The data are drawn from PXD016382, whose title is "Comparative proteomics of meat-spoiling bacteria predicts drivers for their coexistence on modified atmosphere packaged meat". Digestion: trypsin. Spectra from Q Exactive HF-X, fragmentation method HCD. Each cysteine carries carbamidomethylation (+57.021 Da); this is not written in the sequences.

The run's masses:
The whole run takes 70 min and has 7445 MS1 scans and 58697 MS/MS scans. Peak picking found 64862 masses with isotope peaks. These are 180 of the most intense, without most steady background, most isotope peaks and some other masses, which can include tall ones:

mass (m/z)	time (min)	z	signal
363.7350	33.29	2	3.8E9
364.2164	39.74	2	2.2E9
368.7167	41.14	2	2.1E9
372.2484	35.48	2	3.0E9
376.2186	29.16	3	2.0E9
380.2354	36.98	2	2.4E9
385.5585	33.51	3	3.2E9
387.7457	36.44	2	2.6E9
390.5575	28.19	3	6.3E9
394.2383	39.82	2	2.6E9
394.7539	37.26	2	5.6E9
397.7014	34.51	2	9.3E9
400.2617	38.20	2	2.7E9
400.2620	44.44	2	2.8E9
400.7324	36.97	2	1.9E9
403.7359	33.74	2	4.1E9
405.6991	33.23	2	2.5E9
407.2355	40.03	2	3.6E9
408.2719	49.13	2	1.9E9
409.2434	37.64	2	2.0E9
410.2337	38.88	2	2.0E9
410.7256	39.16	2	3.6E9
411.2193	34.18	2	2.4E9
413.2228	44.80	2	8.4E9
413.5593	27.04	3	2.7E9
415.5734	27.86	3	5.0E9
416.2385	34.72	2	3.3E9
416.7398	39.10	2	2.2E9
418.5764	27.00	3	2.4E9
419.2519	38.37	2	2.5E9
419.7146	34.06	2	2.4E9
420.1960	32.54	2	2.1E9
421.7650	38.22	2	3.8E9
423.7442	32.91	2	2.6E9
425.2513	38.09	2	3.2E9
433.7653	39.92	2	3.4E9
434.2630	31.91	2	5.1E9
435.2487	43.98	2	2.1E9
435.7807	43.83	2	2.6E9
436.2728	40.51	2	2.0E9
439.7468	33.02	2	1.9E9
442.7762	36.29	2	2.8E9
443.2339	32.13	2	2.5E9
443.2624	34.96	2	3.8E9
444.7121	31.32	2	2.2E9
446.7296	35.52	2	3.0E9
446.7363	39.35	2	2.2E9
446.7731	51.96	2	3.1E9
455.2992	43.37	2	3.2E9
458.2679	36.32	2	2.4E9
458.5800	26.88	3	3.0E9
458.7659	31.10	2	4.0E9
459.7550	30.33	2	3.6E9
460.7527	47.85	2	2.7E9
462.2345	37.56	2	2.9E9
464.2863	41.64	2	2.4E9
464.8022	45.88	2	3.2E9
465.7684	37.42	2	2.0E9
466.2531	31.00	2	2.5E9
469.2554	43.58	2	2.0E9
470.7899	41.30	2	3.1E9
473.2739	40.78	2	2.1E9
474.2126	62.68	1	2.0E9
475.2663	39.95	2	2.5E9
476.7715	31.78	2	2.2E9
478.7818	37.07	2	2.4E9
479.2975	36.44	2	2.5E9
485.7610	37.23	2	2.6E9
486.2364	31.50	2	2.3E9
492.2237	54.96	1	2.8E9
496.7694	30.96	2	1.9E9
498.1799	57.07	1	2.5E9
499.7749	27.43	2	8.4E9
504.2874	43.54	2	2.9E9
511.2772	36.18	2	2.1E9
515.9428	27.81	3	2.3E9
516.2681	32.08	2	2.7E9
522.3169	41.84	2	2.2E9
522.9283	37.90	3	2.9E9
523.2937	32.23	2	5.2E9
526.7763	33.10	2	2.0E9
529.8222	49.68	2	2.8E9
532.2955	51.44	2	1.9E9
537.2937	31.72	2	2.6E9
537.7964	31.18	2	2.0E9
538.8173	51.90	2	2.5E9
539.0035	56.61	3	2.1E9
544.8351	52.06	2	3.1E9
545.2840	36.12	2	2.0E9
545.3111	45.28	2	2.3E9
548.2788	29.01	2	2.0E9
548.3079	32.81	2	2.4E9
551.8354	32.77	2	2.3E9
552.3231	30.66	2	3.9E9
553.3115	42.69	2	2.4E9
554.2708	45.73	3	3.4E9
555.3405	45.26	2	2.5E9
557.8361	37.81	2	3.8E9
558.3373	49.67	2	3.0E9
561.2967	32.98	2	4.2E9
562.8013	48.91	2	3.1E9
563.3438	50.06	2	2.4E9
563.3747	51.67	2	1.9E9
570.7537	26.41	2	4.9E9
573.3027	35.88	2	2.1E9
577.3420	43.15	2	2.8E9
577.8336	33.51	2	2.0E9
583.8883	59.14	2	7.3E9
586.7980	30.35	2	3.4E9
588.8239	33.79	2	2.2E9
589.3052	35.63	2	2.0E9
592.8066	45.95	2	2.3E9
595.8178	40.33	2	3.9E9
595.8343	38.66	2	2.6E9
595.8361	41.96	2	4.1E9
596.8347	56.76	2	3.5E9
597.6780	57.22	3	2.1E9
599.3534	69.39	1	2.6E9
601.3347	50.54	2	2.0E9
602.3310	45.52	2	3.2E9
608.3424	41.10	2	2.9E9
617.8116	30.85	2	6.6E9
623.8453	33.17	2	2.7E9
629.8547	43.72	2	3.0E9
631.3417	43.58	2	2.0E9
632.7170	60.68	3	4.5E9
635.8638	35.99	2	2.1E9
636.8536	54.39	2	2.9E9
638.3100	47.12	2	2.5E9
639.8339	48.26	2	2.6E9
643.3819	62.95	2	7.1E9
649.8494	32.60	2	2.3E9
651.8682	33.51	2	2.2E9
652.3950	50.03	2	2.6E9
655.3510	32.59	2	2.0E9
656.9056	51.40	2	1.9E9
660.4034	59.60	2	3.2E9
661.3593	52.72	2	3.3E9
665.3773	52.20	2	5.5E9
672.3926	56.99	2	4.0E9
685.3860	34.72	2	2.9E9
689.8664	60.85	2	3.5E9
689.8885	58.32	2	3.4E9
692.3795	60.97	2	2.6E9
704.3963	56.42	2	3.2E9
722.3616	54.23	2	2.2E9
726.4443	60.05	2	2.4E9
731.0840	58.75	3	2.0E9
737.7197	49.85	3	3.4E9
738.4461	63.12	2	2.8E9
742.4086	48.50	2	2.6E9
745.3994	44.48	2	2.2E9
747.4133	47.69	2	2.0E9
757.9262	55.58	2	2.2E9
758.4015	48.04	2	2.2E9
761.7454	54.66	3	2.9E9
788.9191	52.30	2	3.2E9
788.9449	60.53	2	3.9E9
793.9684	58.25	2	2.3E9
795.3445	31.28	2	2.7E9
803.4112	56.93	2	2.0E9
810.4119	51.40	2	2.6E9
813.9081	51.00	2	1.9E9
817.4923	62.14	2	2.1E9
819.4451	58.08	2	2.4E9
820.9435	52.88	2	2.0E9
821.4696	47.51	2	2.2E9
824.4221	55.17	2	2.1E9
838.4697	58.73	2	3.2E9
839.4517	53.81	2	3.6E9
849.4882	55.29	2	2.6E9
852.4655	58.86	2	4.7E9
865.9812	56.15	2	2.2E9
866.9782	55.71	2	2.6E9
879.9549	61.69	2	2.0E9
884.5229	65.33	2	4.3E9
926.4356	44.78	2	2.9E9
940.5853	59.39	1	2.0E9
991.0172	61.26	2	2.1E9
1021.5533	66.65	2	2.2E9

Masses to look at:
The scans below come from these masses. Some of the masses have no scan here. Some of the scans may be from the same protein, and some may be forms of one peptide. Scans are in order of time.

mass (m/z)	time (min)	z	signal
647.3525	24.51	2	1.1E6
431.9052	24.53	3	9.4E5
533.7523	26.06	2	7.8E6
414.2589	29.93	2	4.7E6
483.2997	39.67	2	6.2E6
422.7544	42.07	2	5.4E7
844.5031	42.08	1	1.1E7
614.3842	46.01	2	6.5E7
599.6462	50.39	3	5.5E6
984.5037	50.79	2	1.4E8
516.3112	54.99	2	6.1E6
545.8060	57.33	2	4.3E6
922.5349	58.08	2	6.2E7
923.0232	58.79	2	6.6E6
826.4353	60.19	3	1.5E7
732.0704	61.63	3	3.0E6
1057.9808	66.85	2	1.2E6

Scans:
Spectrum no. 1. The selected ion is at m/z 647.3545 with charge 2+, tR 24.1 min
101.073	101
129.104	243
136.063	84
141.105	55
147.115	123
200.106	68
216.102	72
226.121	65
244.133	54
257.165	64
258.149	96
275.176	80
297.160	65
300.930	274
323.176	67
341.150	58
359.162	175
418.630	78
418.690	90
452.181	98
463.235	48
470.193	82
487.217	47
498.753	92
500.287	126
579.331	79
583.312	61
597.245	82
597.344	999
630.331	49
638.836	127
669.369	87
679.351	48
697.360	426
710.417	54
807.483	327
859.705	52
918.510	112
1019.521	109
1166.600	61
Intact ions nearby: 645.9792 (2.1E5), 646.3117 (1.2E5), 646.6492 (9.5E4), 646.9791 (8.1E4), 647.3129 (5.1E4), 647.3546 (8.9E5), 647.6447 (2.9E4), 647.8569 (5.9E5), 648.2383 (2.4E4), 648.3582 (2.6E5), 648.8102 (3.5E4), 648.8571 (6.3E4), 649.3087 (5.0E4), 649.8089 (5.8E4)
Peptide matches:
1. KDDQPLPPQQK, 0.99
Fragment matches: 101.073 = imm. Q, 129.104 = y1-H2O+, 147.115 = y1+, 226.121 = b2-H2O+, 244.133 = b2+, 257.165 = y2-H2O+, 258.149 = y2-NH3+, 275.176 = y2+, 323.176 = internal PPQ, 341.150 = b3-H2O+, 359.162 = b3+, 470.193 = b4-NH3+, 487.217 = b4+, 500.287 = y4+, 583.312 = y10++, 597.344 = y5+, 638.836 = precursor-NH3++, 669.369 = a6+, 679.351 = b6-H2O+, 697.360 = b6+, 807.483 = y7+, 918.510 = y8-NH3+, 1019.521 = b9+

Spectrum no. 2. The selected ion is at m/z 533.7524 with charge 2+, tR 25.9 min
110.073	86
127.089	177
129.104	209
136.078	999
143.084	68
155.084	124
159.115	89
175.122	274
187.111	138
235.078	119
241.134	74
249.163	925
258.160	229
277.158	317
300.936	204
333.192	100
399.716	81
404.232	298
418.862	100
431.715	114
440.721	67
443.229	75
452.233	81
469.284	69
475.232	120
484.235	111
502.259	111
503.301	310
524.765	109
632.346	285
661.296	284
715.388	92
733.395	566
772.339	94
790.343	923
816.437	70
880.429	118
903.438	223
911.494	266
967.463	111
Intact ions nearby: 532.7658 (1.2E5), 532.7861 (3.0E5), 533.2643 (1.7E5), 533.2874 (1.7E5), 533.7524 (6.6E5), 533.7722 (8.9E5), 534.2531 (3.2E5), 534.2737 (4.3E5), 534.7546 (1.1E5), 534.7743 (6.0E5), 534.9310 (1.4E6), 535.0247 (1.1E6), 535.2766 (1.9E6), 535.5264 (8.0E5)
Peptide matches:
1. YLEENQDR, 0.85
Fragment matches: 136.078 = imm. Y, 175.122 = y1+, 249.163 = a2+, 277.158 = b2+, 661.296 = y5+, 790.343 = y6+

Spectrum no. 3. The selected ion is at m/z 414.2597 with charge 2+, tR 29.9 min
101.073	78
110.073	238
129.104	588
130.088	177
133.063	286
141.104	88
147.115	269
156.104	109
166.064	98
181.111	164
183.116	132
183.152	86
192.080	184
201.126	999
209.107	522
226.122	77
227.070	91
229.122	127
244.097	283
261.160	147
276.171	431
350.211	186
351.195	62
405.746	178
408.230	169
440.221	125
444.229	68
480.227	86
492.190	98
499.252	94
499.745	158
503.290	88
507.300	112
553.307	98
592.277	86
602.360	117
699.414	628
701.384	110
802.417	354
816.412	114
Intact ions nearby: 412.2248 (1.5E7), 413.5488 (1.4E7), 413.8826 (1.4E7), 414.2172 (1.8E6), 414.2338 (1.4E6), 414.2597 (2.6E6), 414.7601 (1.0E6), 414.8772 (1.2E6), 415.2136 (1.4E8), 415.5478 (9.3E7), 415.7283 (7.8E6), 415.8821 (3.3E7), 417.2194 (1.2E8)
Peptide matches:
1. KPVENIK, 0.98
Fragment matches: 129.104 = y1-H2O+, 130.088 = y1-NH3+, 147.115 = y1+, 350.211 = y6++, 405.746 = precursor-NH3++, 440.221 = internal PVEN, 503.290 = y4+, 553.307 = internal PVENI, 602.360 = y5+, 699.414 = y6+

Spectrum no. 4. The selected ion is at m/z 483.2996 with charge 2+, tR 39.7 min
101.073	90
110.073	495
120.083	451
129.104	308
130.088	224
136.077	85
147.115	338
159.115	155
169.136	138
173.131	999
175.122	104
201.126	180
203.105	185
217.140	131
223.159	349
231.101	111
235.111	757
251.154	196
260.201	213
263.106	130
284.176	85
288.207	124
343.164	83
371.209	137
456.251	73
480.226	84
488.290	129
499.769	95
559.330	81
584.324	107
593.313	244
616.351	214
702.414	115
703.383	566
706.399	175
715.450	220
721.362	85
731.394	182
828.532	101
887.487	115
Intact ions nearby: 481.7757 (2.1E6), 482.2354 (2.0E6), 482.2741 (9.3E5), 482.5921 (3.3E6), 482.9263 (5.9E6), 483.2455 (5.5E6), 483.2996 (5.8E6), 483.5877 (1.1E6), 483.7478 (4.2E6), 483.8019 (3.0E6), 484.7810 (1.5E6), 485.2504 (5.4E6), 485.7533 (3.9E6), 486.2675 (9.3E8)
Peptide matches:
1. HINN(+0.98)LLLK, 0.55
2. HIN(+0.98)NLLLK, 0.45
Fragment matches, assuming the first: 110.073 = imm. H, 129.104 = y1-H2O+, 130.088 = y1-NH3+, 147.115 = y1+, 223.159 = a2+, 251.154 = b2+, 260.201 = y2+, 343.164 = internal INN(+0.98), 456.251 = internal INN(+0.98)L, 480.226 = b4+, 593.313 = b5+, 706.399 = b6+, 715.450 = y6+, 828.532 = y7+

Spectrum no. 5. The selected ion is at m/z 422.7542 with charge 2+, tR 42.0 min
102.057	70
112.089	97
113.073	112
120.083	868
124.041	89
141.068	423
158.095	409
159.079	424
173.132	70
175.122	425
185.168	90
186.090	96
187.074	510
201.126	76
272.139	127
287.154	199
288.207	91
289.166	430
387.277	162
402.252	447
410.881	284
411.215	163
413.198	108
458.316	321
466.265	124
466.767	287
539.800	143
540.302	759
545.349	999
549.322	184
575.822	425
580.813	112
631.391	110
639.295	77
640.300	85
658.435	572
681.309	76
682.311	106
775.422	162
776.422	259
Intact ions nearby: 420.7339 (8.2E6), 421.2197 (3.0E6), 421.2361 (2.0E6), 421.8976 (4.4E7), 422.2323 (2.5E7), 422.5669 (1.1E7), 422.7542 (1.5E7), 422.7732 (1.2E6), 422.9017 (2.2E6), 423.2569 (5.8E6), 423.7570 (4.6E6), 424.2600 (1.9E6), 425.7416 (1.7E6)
Peptide matches:
1. GELSAVLR, 0.99
Fragment matches: 102.057 = imm. E, 112.089 = imm. R-NH3, 158.095 = y1-NH3+, 159.079 = a2+, 175.122 = y1+, 187.074 = b2+, 288.207 = y2+, 387.277 = y3+, 458.316 = y4+, 545.349 = y5+, 658.435 = y6+

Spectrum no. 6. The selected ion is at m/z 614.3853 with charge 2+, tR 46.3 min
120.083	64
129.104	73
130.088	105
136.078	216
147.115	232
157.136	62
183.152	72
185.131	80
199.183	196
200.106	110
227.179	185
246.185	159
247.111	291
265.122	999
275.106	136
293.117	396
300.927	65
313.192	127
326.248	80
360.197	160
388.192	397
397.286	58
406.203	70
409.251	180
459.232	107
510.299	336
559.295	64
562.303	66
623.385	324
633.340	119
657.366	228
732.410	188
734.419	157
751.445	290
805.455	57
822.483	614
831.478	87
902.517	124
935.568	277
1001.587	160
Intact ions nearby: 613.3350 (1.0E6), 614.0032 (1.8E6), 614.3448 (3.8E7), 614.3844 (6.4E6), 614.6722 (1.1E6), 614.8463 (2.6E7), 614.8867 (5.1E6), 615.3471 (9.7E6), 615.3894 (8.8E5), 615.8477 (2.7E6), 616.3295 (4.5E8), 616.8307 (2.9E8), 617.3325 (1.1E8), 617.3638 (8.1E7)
Peptide matches:
1. IIVAVVASNVSR, 0.99
Fragment matches: 199.183 = a2+, 227.179 = b2+, 326.248 = b3+, 397.286 = b4+, 562.303 = y5+, 633.340 = y6+, 732.410 = y7+, 831.478 = y8+, 902.517 = y9+, 1001.587 = y10+

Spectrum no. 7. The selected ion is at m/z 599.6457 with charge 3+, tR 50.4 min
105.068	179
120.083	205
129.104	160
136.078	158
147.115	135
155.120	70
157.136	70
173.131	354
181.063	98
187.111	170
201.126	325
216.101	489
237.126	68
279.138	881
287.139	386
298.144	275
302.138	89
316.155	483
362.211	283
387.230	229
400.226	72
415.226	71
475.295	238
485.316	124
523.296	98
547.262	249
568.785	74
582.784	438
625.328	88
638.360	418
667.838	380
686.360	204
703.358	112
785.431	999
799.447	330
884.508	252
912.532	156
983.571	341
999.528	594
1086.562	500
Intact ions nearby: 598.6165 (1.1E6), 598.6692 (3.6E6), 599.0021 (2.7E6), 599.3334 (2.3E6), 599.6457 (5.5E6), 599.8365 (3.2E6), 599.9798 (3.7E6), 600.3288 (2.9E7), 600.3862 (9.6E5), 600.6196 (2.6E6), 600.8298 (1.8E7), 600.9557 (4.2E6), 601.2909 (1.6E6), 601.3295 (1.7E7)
Peptide matches:
1. AVFLSHGHEDAIGALPY, 0.90
Fragment matches: 120.083 = imm. F, 136.078 = imm. Y, 279.138 = y2+, 547.262 = b10++, 582.784 = b11++, 667.838 = b13++, 703.358 = b14++

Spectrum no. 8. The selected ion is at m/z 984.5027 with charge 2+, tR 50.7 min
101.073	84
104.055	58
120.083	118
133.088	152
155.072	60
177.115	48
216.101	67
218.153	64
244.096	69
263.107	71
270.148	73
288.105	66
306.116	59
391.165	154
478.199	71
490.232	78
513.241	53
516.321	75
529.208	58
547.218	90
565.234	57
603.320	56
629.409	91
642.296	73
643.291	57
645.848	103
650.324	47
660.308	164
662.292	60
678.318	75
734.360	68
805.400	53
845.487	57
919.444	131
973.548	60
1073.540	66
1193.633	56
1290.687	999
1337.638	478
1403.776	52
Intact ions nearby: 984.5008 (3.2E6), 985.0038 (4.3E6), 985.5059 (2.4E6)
Peptide matches:
1. FDQSSLPGYQTDLGQIAK, 0.99
Fragment matches: 101.073 = imm. Q, 120.083 = imm. F, 216.101 = internal QS, 218.153 = y2+, 244.096 = internal DQ, 263.107 = b2+, 391.165 = b3+, 478.199 = b4+, 516.321 = y5+, 547.218 = b5-H2O+, 565.234 = b5+, 629.409 = y6+, 645.848 = y12++, 650.324 = a6+, 660.308 = b6-H2O+, 662.292 = internal PGYQTD, 678.318 = b6+, 845.487 = y8+, 973.548 = y9+, 1193.633 = y11+, 1290.687 = y12+, 1403.776 = y13+

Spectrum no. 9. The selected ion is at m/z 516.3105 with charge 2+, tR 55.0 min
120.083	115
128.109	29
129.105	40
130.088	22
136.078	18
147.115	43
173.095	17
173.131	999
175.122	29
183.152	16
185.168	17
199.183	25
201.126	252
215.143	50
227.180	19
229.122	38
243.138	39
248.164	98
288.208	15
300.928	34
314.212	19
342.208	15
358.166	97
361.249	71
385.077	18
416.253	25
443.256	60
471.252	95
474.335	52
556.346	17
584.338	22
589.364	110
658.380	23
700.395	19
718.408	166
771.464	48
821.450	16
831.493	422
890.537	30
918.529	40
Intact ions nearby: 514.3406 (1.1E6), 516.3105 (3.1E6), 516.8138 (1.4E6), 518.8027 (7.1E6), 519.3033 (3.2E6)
Peptide matches:
1. SILEDIITK, 0.98
Fragment matches: 129.105 = y1-H2O+, 130.088 = y1-NH3+, 147.115 = y1+, 173.131 = a2+, 199.183 = internal IL-CO, 201.126 = b2+, 215.143 = internal IT, 227.180 = internal IL, 229.122 = internal DI, 243.138 = internal LE, 248.164 = y2+, 314.212 = b3+, 342.208 = internal DII, 358.166 = internal LED, 361.249 = y3+, 416.253 = y7++, 443.256 = b4+, 471.252 = internal ILED, 474.335 = y4+, 589.364 = y5+, 700.395 = y6-H2O+, 718.408 = y6+, 831.493 = y7+

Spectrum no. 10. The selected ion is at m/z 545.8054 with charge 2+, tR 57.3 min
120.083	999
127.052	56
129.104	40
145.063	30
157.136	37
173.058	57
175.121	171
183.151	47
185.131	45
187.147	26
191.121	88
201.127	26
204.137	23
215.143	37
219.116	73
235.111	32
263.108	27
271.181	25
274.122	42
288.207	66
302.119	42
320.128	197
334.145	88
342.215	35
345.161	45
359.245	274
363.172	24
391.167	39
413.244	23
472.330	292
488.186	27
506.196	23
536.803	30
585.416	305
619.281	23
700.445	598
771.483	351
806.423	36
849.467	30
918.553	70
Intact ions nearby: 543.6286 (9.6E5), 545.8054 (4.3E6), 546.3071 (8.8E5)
Peptide matches:
1. GDFADLIAIR, 0.99
Fragment matches: 120.083 = imm. F, 145.063 = a2+, 157.136 = internal IA-CO, 173.058 = b2+, 175.121 = y1+, 185.131 = internal IA, 191.121 = internal FA-CO, 219.116 = internal FA, 235.111 = internal DF-CO, 263.108 = internal DF, 271.181 = y2-NH3+, 288.207 = y2+, 302.119 = b3-H2O+, 320.128 = b3+, 334.145 = internal DFA, 342.215 = y3-NH3+, 359.245 = y3+, 363.172 = a4+, 391.167 = b4+, 413.244 = internal ADLI, 472.330 = y4+, 488.186 = b5-H2O+, 506.196 = b5+, 536.803 = precursor-H2O++, 585.416 = y5+, 619.281 = b6+, 700.445 = y6+, 771.483 = y7+, 918.553 = y8+

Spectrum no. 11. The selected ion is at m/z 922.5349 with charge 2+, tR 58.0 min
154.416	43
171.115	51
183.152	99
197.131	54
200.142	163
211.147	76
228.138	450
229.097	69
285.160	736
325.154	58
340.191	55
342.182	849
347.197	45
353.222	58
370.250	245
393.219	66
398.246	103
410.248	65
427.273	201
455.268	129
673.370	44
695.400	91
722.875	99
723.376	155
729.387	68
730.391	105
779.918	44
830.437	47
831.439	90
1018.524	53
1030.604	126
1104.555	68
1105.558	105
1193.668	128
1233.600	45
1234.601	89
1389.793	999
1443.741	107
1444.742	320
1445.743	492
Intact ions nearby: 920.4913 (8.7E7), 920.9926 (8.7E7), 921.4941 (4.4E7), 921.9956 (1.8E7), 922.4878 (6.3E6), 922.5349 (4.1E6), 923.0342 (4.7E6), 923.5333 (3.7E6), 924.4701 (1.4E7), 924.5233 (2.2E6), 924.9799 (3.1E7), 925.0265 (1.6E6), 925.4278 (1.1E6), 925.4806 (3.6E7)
Peptide matches:
1. INNIPVYGTELTVALAR, 0.90
Fragment matches: 171.115 = internal VA, 183.152 = internal IP-CO, 197.131 = internal PV, 200.142 = a2+, 211.147 = internal IP, 228.138 = b2+, 229.097 = internal NN, 325.154 = b3-NH3+, 342.182 = b3+, 427.273 = a4+, 455.268 = b4+, 695.400 = y13++, 1030.604 = y10+, 1193.668 = y11+, 1389.793 = y13+

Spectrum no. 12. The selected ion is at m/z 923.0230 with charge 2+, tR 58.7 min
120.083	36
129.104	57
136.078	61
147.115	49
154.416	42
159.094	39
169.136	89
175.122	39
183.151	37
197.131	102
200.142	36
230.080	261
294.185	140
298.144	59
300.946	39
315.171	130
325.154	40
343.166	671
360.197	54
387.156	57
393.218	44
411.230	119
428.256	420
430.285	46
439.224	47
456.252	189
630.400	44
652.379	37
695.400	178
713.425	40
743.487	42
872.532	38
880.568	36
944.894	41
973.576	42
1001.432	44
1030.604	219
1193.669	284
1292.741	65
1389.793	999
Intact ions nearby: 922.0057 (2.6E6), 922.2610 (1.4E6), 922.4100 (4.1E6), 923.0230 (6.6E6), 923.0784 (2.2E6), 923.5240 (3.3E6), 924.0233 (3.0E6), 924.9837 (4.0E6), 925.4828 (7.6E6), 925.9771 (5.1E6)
Compared with scan 11, this peptide measures about 0.98 Da heavier. Recurring here: scan 11's y10+, y11+, y13+ and y13++. Shifted by that mass: that scan's b3+ to 343.166, b4+ to 456.252.
Peptide matches:
1. IN(+0.98)NIPVYGTELTVALAR, 0.85
2. INN(+0.98)IPVYGTELTVALAR, 0.10
Fragment matches, assuming the first: 136.078 = imm. Y, 169.136 = internal PV-CO, 175.122 = y1+, 197.131 = internal PV, 230.080 = internal N(+0.98)N, 315.171 = a3+, 325.154 = b3-H2O+, 343.166 = b3+, 360.197 = internal PVY, 428.256 = y8-NH3++, 430.285 = y4+, 439.224 = b4-NH3+, 456.252 = b4+, 630.400 = y6+, 652.379 = b6+, 695.400 = y13++, 743.487 = y7+, 872.532 = y8+, 973.576 = y9+, 1030.604 = y10+, 1193.669 = y11+, 1292.741 = y12+, 1389.793 = y13+

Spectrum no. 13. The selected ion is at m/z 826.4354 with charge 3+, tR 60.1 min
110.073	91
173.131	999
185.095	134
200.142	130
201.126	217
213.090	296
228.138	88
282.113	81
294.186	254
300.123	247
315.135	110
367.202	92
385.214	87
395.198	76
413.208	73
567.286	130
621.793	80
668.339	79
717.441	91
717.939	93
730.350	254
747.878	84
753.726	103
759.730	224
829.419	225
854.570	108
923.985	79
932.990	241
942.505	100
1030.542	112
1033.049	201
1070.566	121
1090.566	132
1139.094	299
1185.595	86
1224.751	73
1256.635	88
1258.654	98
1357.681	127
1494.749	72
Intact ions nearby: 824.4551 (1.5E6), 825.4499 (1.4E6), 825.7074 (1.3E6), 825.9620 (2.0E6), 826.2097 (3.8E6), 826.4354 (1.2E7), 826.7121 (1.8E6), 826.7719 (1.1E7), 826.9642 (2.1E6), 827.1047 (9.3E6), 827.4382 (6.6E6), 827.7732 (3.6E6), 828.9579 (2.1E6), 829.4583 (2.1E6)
Peptide matches:
1. SIPDSIGTVLHTADGAIVYTGDFK, 0.99
Fragment matches: 110.073 = imm. H, 173.131 = a2+, 185.095 = internal PD-CO, 201.126 = b2+, 213.090 = internal PD, 282.113 = internal PDS-H2O, 294.186 = y2+, 300.123 = internal PDS, 315.135 = internal ADGA, 385.214 = a4+, 395.198 = b4-H2O+, 413.208 = b4+, 567.286 = y5+, 730.350 = y6+, 747.878 = y14++, 759.730 = y22+++, 829.419 = y7+, 923.985 = y18-H2O++, 932.990 = y18++, 942.505 = y8+, 1033.049 = y20++, 1070.566 = y10+, 1090.566 = y21++, 1139.094 = y22++, 1185.595 = y11+, 1256.635 = y12+, 1357.681 = y13+, 1494.749 = y14+

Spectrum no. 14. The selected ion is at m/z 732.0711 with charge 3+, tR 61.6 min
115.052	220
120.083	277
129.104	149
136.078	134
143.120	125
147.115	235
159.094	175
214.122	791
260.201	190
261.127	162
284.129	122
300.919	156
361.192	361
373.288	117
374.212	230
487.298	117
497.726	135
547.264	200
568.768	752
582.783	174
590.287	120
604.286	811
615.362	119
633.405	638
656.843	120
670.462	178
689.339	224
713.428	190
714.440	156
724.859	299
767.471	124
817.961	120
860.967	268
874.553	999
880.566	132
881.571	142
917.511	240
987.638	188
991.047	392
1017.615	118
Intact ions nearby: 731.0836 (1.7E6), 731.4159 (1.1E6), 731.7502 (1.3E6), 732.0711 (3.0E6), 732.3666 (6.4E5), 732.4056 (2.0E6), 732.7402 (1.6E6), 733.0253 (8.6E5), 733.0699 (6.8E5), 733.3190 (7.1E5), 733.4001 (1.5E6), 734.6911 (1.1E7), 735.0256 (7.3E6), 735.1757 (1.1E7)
Peptide matches:
1. (+43.01)-AVFLSHGHEDAIGALPYLLK, 0.85
Fragment matches: 115.052 = b1+, 120.083 = imm. F, 129.104 = y1-H2O+, 136.078 = imm. Y, 147.115 = y1+, 214.122 = b2+, 260.201 = y2+, 261.127 = internal PY, 361.192 = b3+, 373.288 = y3+, 374.212 = internal LPY, 487.298 = internal LPYL, 568.768 = b10++, 604.286 = b11++, 633.405 = y5+, 689.339 = b13++, 724.859 = b14++, 860.967 = y16++, 874.553 = y8+, 917.511 = y17++, 987.638 = y9+, 991.047 = y18++

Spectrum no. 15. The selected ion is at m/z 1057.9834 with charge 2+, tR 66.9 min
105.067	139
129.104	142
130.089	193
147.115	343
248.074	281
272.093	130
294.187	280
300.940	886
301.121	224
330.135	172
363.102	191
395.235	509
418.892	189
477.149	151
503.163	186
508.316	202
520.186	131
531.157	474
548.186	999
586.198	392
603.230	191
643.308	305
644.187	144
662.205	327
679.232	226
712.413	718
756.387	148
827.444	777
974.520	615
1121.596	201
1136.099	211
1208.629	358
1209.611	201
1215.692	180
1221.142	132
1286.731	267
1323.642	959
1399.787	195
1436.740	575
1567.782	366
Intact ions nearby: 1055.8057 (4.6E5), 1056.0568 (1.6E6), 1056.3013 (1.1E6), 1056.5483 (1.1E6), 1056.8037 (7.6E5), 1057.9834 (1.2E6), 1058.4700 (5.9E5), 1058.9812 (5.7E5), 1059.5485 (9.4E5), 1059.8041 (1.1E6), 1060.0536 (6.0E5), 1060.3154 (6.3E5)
Peptide matches:
1. SCDNAMIDSFFN(+0.98)GFITFK, 0.90
Fragment matches: 129.104 = y1-H2O+, 130.089 = y1-NH3+, 147.115 = y1+, 248.074 = b2+, 294.187 = y2+, 301.121 = internal DNA, 363.102 = b3+, 395.235 = y3+, 477.149 = b4+, 508.316 = y4+, 520.186 = a5+, 531.157 = b5-NH3+, 548.186 = b5+, 662.205 = b6-NH3+, 679.232 = b6+, 712.413 = y6+, 827.444 = y7+, 974.520 = y8+, 1323.642 = y11+, 1436.740 = y12+, 1567.782 = y13+

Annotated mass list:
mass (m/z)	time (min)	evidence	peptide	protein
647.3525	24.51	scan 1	KDDQPLPPQQK	DUF1456 domain-containing protein (A0A1D2LB35)
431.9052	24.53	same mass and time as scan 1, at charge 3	KDDQPLPPQQK	DUF1456 domain-containing protein (A0A1D2LB35)
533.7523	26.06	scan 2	YLEENQDR	rnjB
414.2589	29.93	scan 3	KPVENIK	rnjB
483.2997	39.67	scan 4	HINN(+0.98)LLLK (site uncertain)	DUF1456 domain-containing protein (A0A1D2LB35)
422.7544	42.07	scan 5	GELSAVLR	DUF1456 domain-containing protein (A0A1D2LB35)
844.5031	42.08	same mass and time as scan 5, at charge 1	GELSAVLR	DUF1456 domain-containing protein (A0A1D2LB35)
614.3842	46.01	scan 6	IIVAVVASNVSR	rnjB
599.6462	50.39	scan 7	AVFLSHGHEDAIGALPY	rnjB
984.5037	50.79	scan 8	FDQSSLPGYQTDLGQIAK	rnjB
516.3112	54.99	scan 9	SILEDIITK	indole-3-glycerol-phosphate synthase (A0A1D2LUD4)
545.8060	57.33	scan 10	GDFADLIAIR	indole-3-glycerol-phosphate synthase (A0A1D2LUD4)
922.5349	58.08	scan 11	INNIPVYGTELTVALAR	rnjB
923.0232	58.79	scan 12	IN(+0.98)NIPVYGTELTVALAR (site uncertain)	rnjB
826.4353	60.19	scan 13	SIPDSIGTVLHTADGAIVYTGDFK	rnjB
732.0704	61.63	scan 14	(+43.01)-AVFLSHGHEDAIGALPYLLK	rnjB
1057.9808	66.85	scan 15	SCDNAMIDSFFN(+0.98)GFITFK	DUF1456 domain-containing protein (A0A1D2LB35)

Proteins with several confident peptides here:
- Scans 1, 4, 5 and 15: 4 peptides of DUF1456 domain-containing protein (BTBSAS_50117, A0A1D2LB35). These scans cover residues 60-77, 81-91, 97-104 and 131-138 of its 166 residues.
- Scans 2, 3, 6, 7, 8, 11, 12, 13 and 14: 8 peptides of Ribonuclease J (rnjB, A0A1D2KR52). These scans cover residues 4-10, 59-66, 69-88, 90-106, 144-185 and 228-239 of its 558 residues.
- Scans 9 and 10: 2 peptides of indole-3-glycerol-phosphate synthase (CNY62_01185, A0A1D2LUD4). These scans cover residues 2-10 and 90-99 of its 246 residues.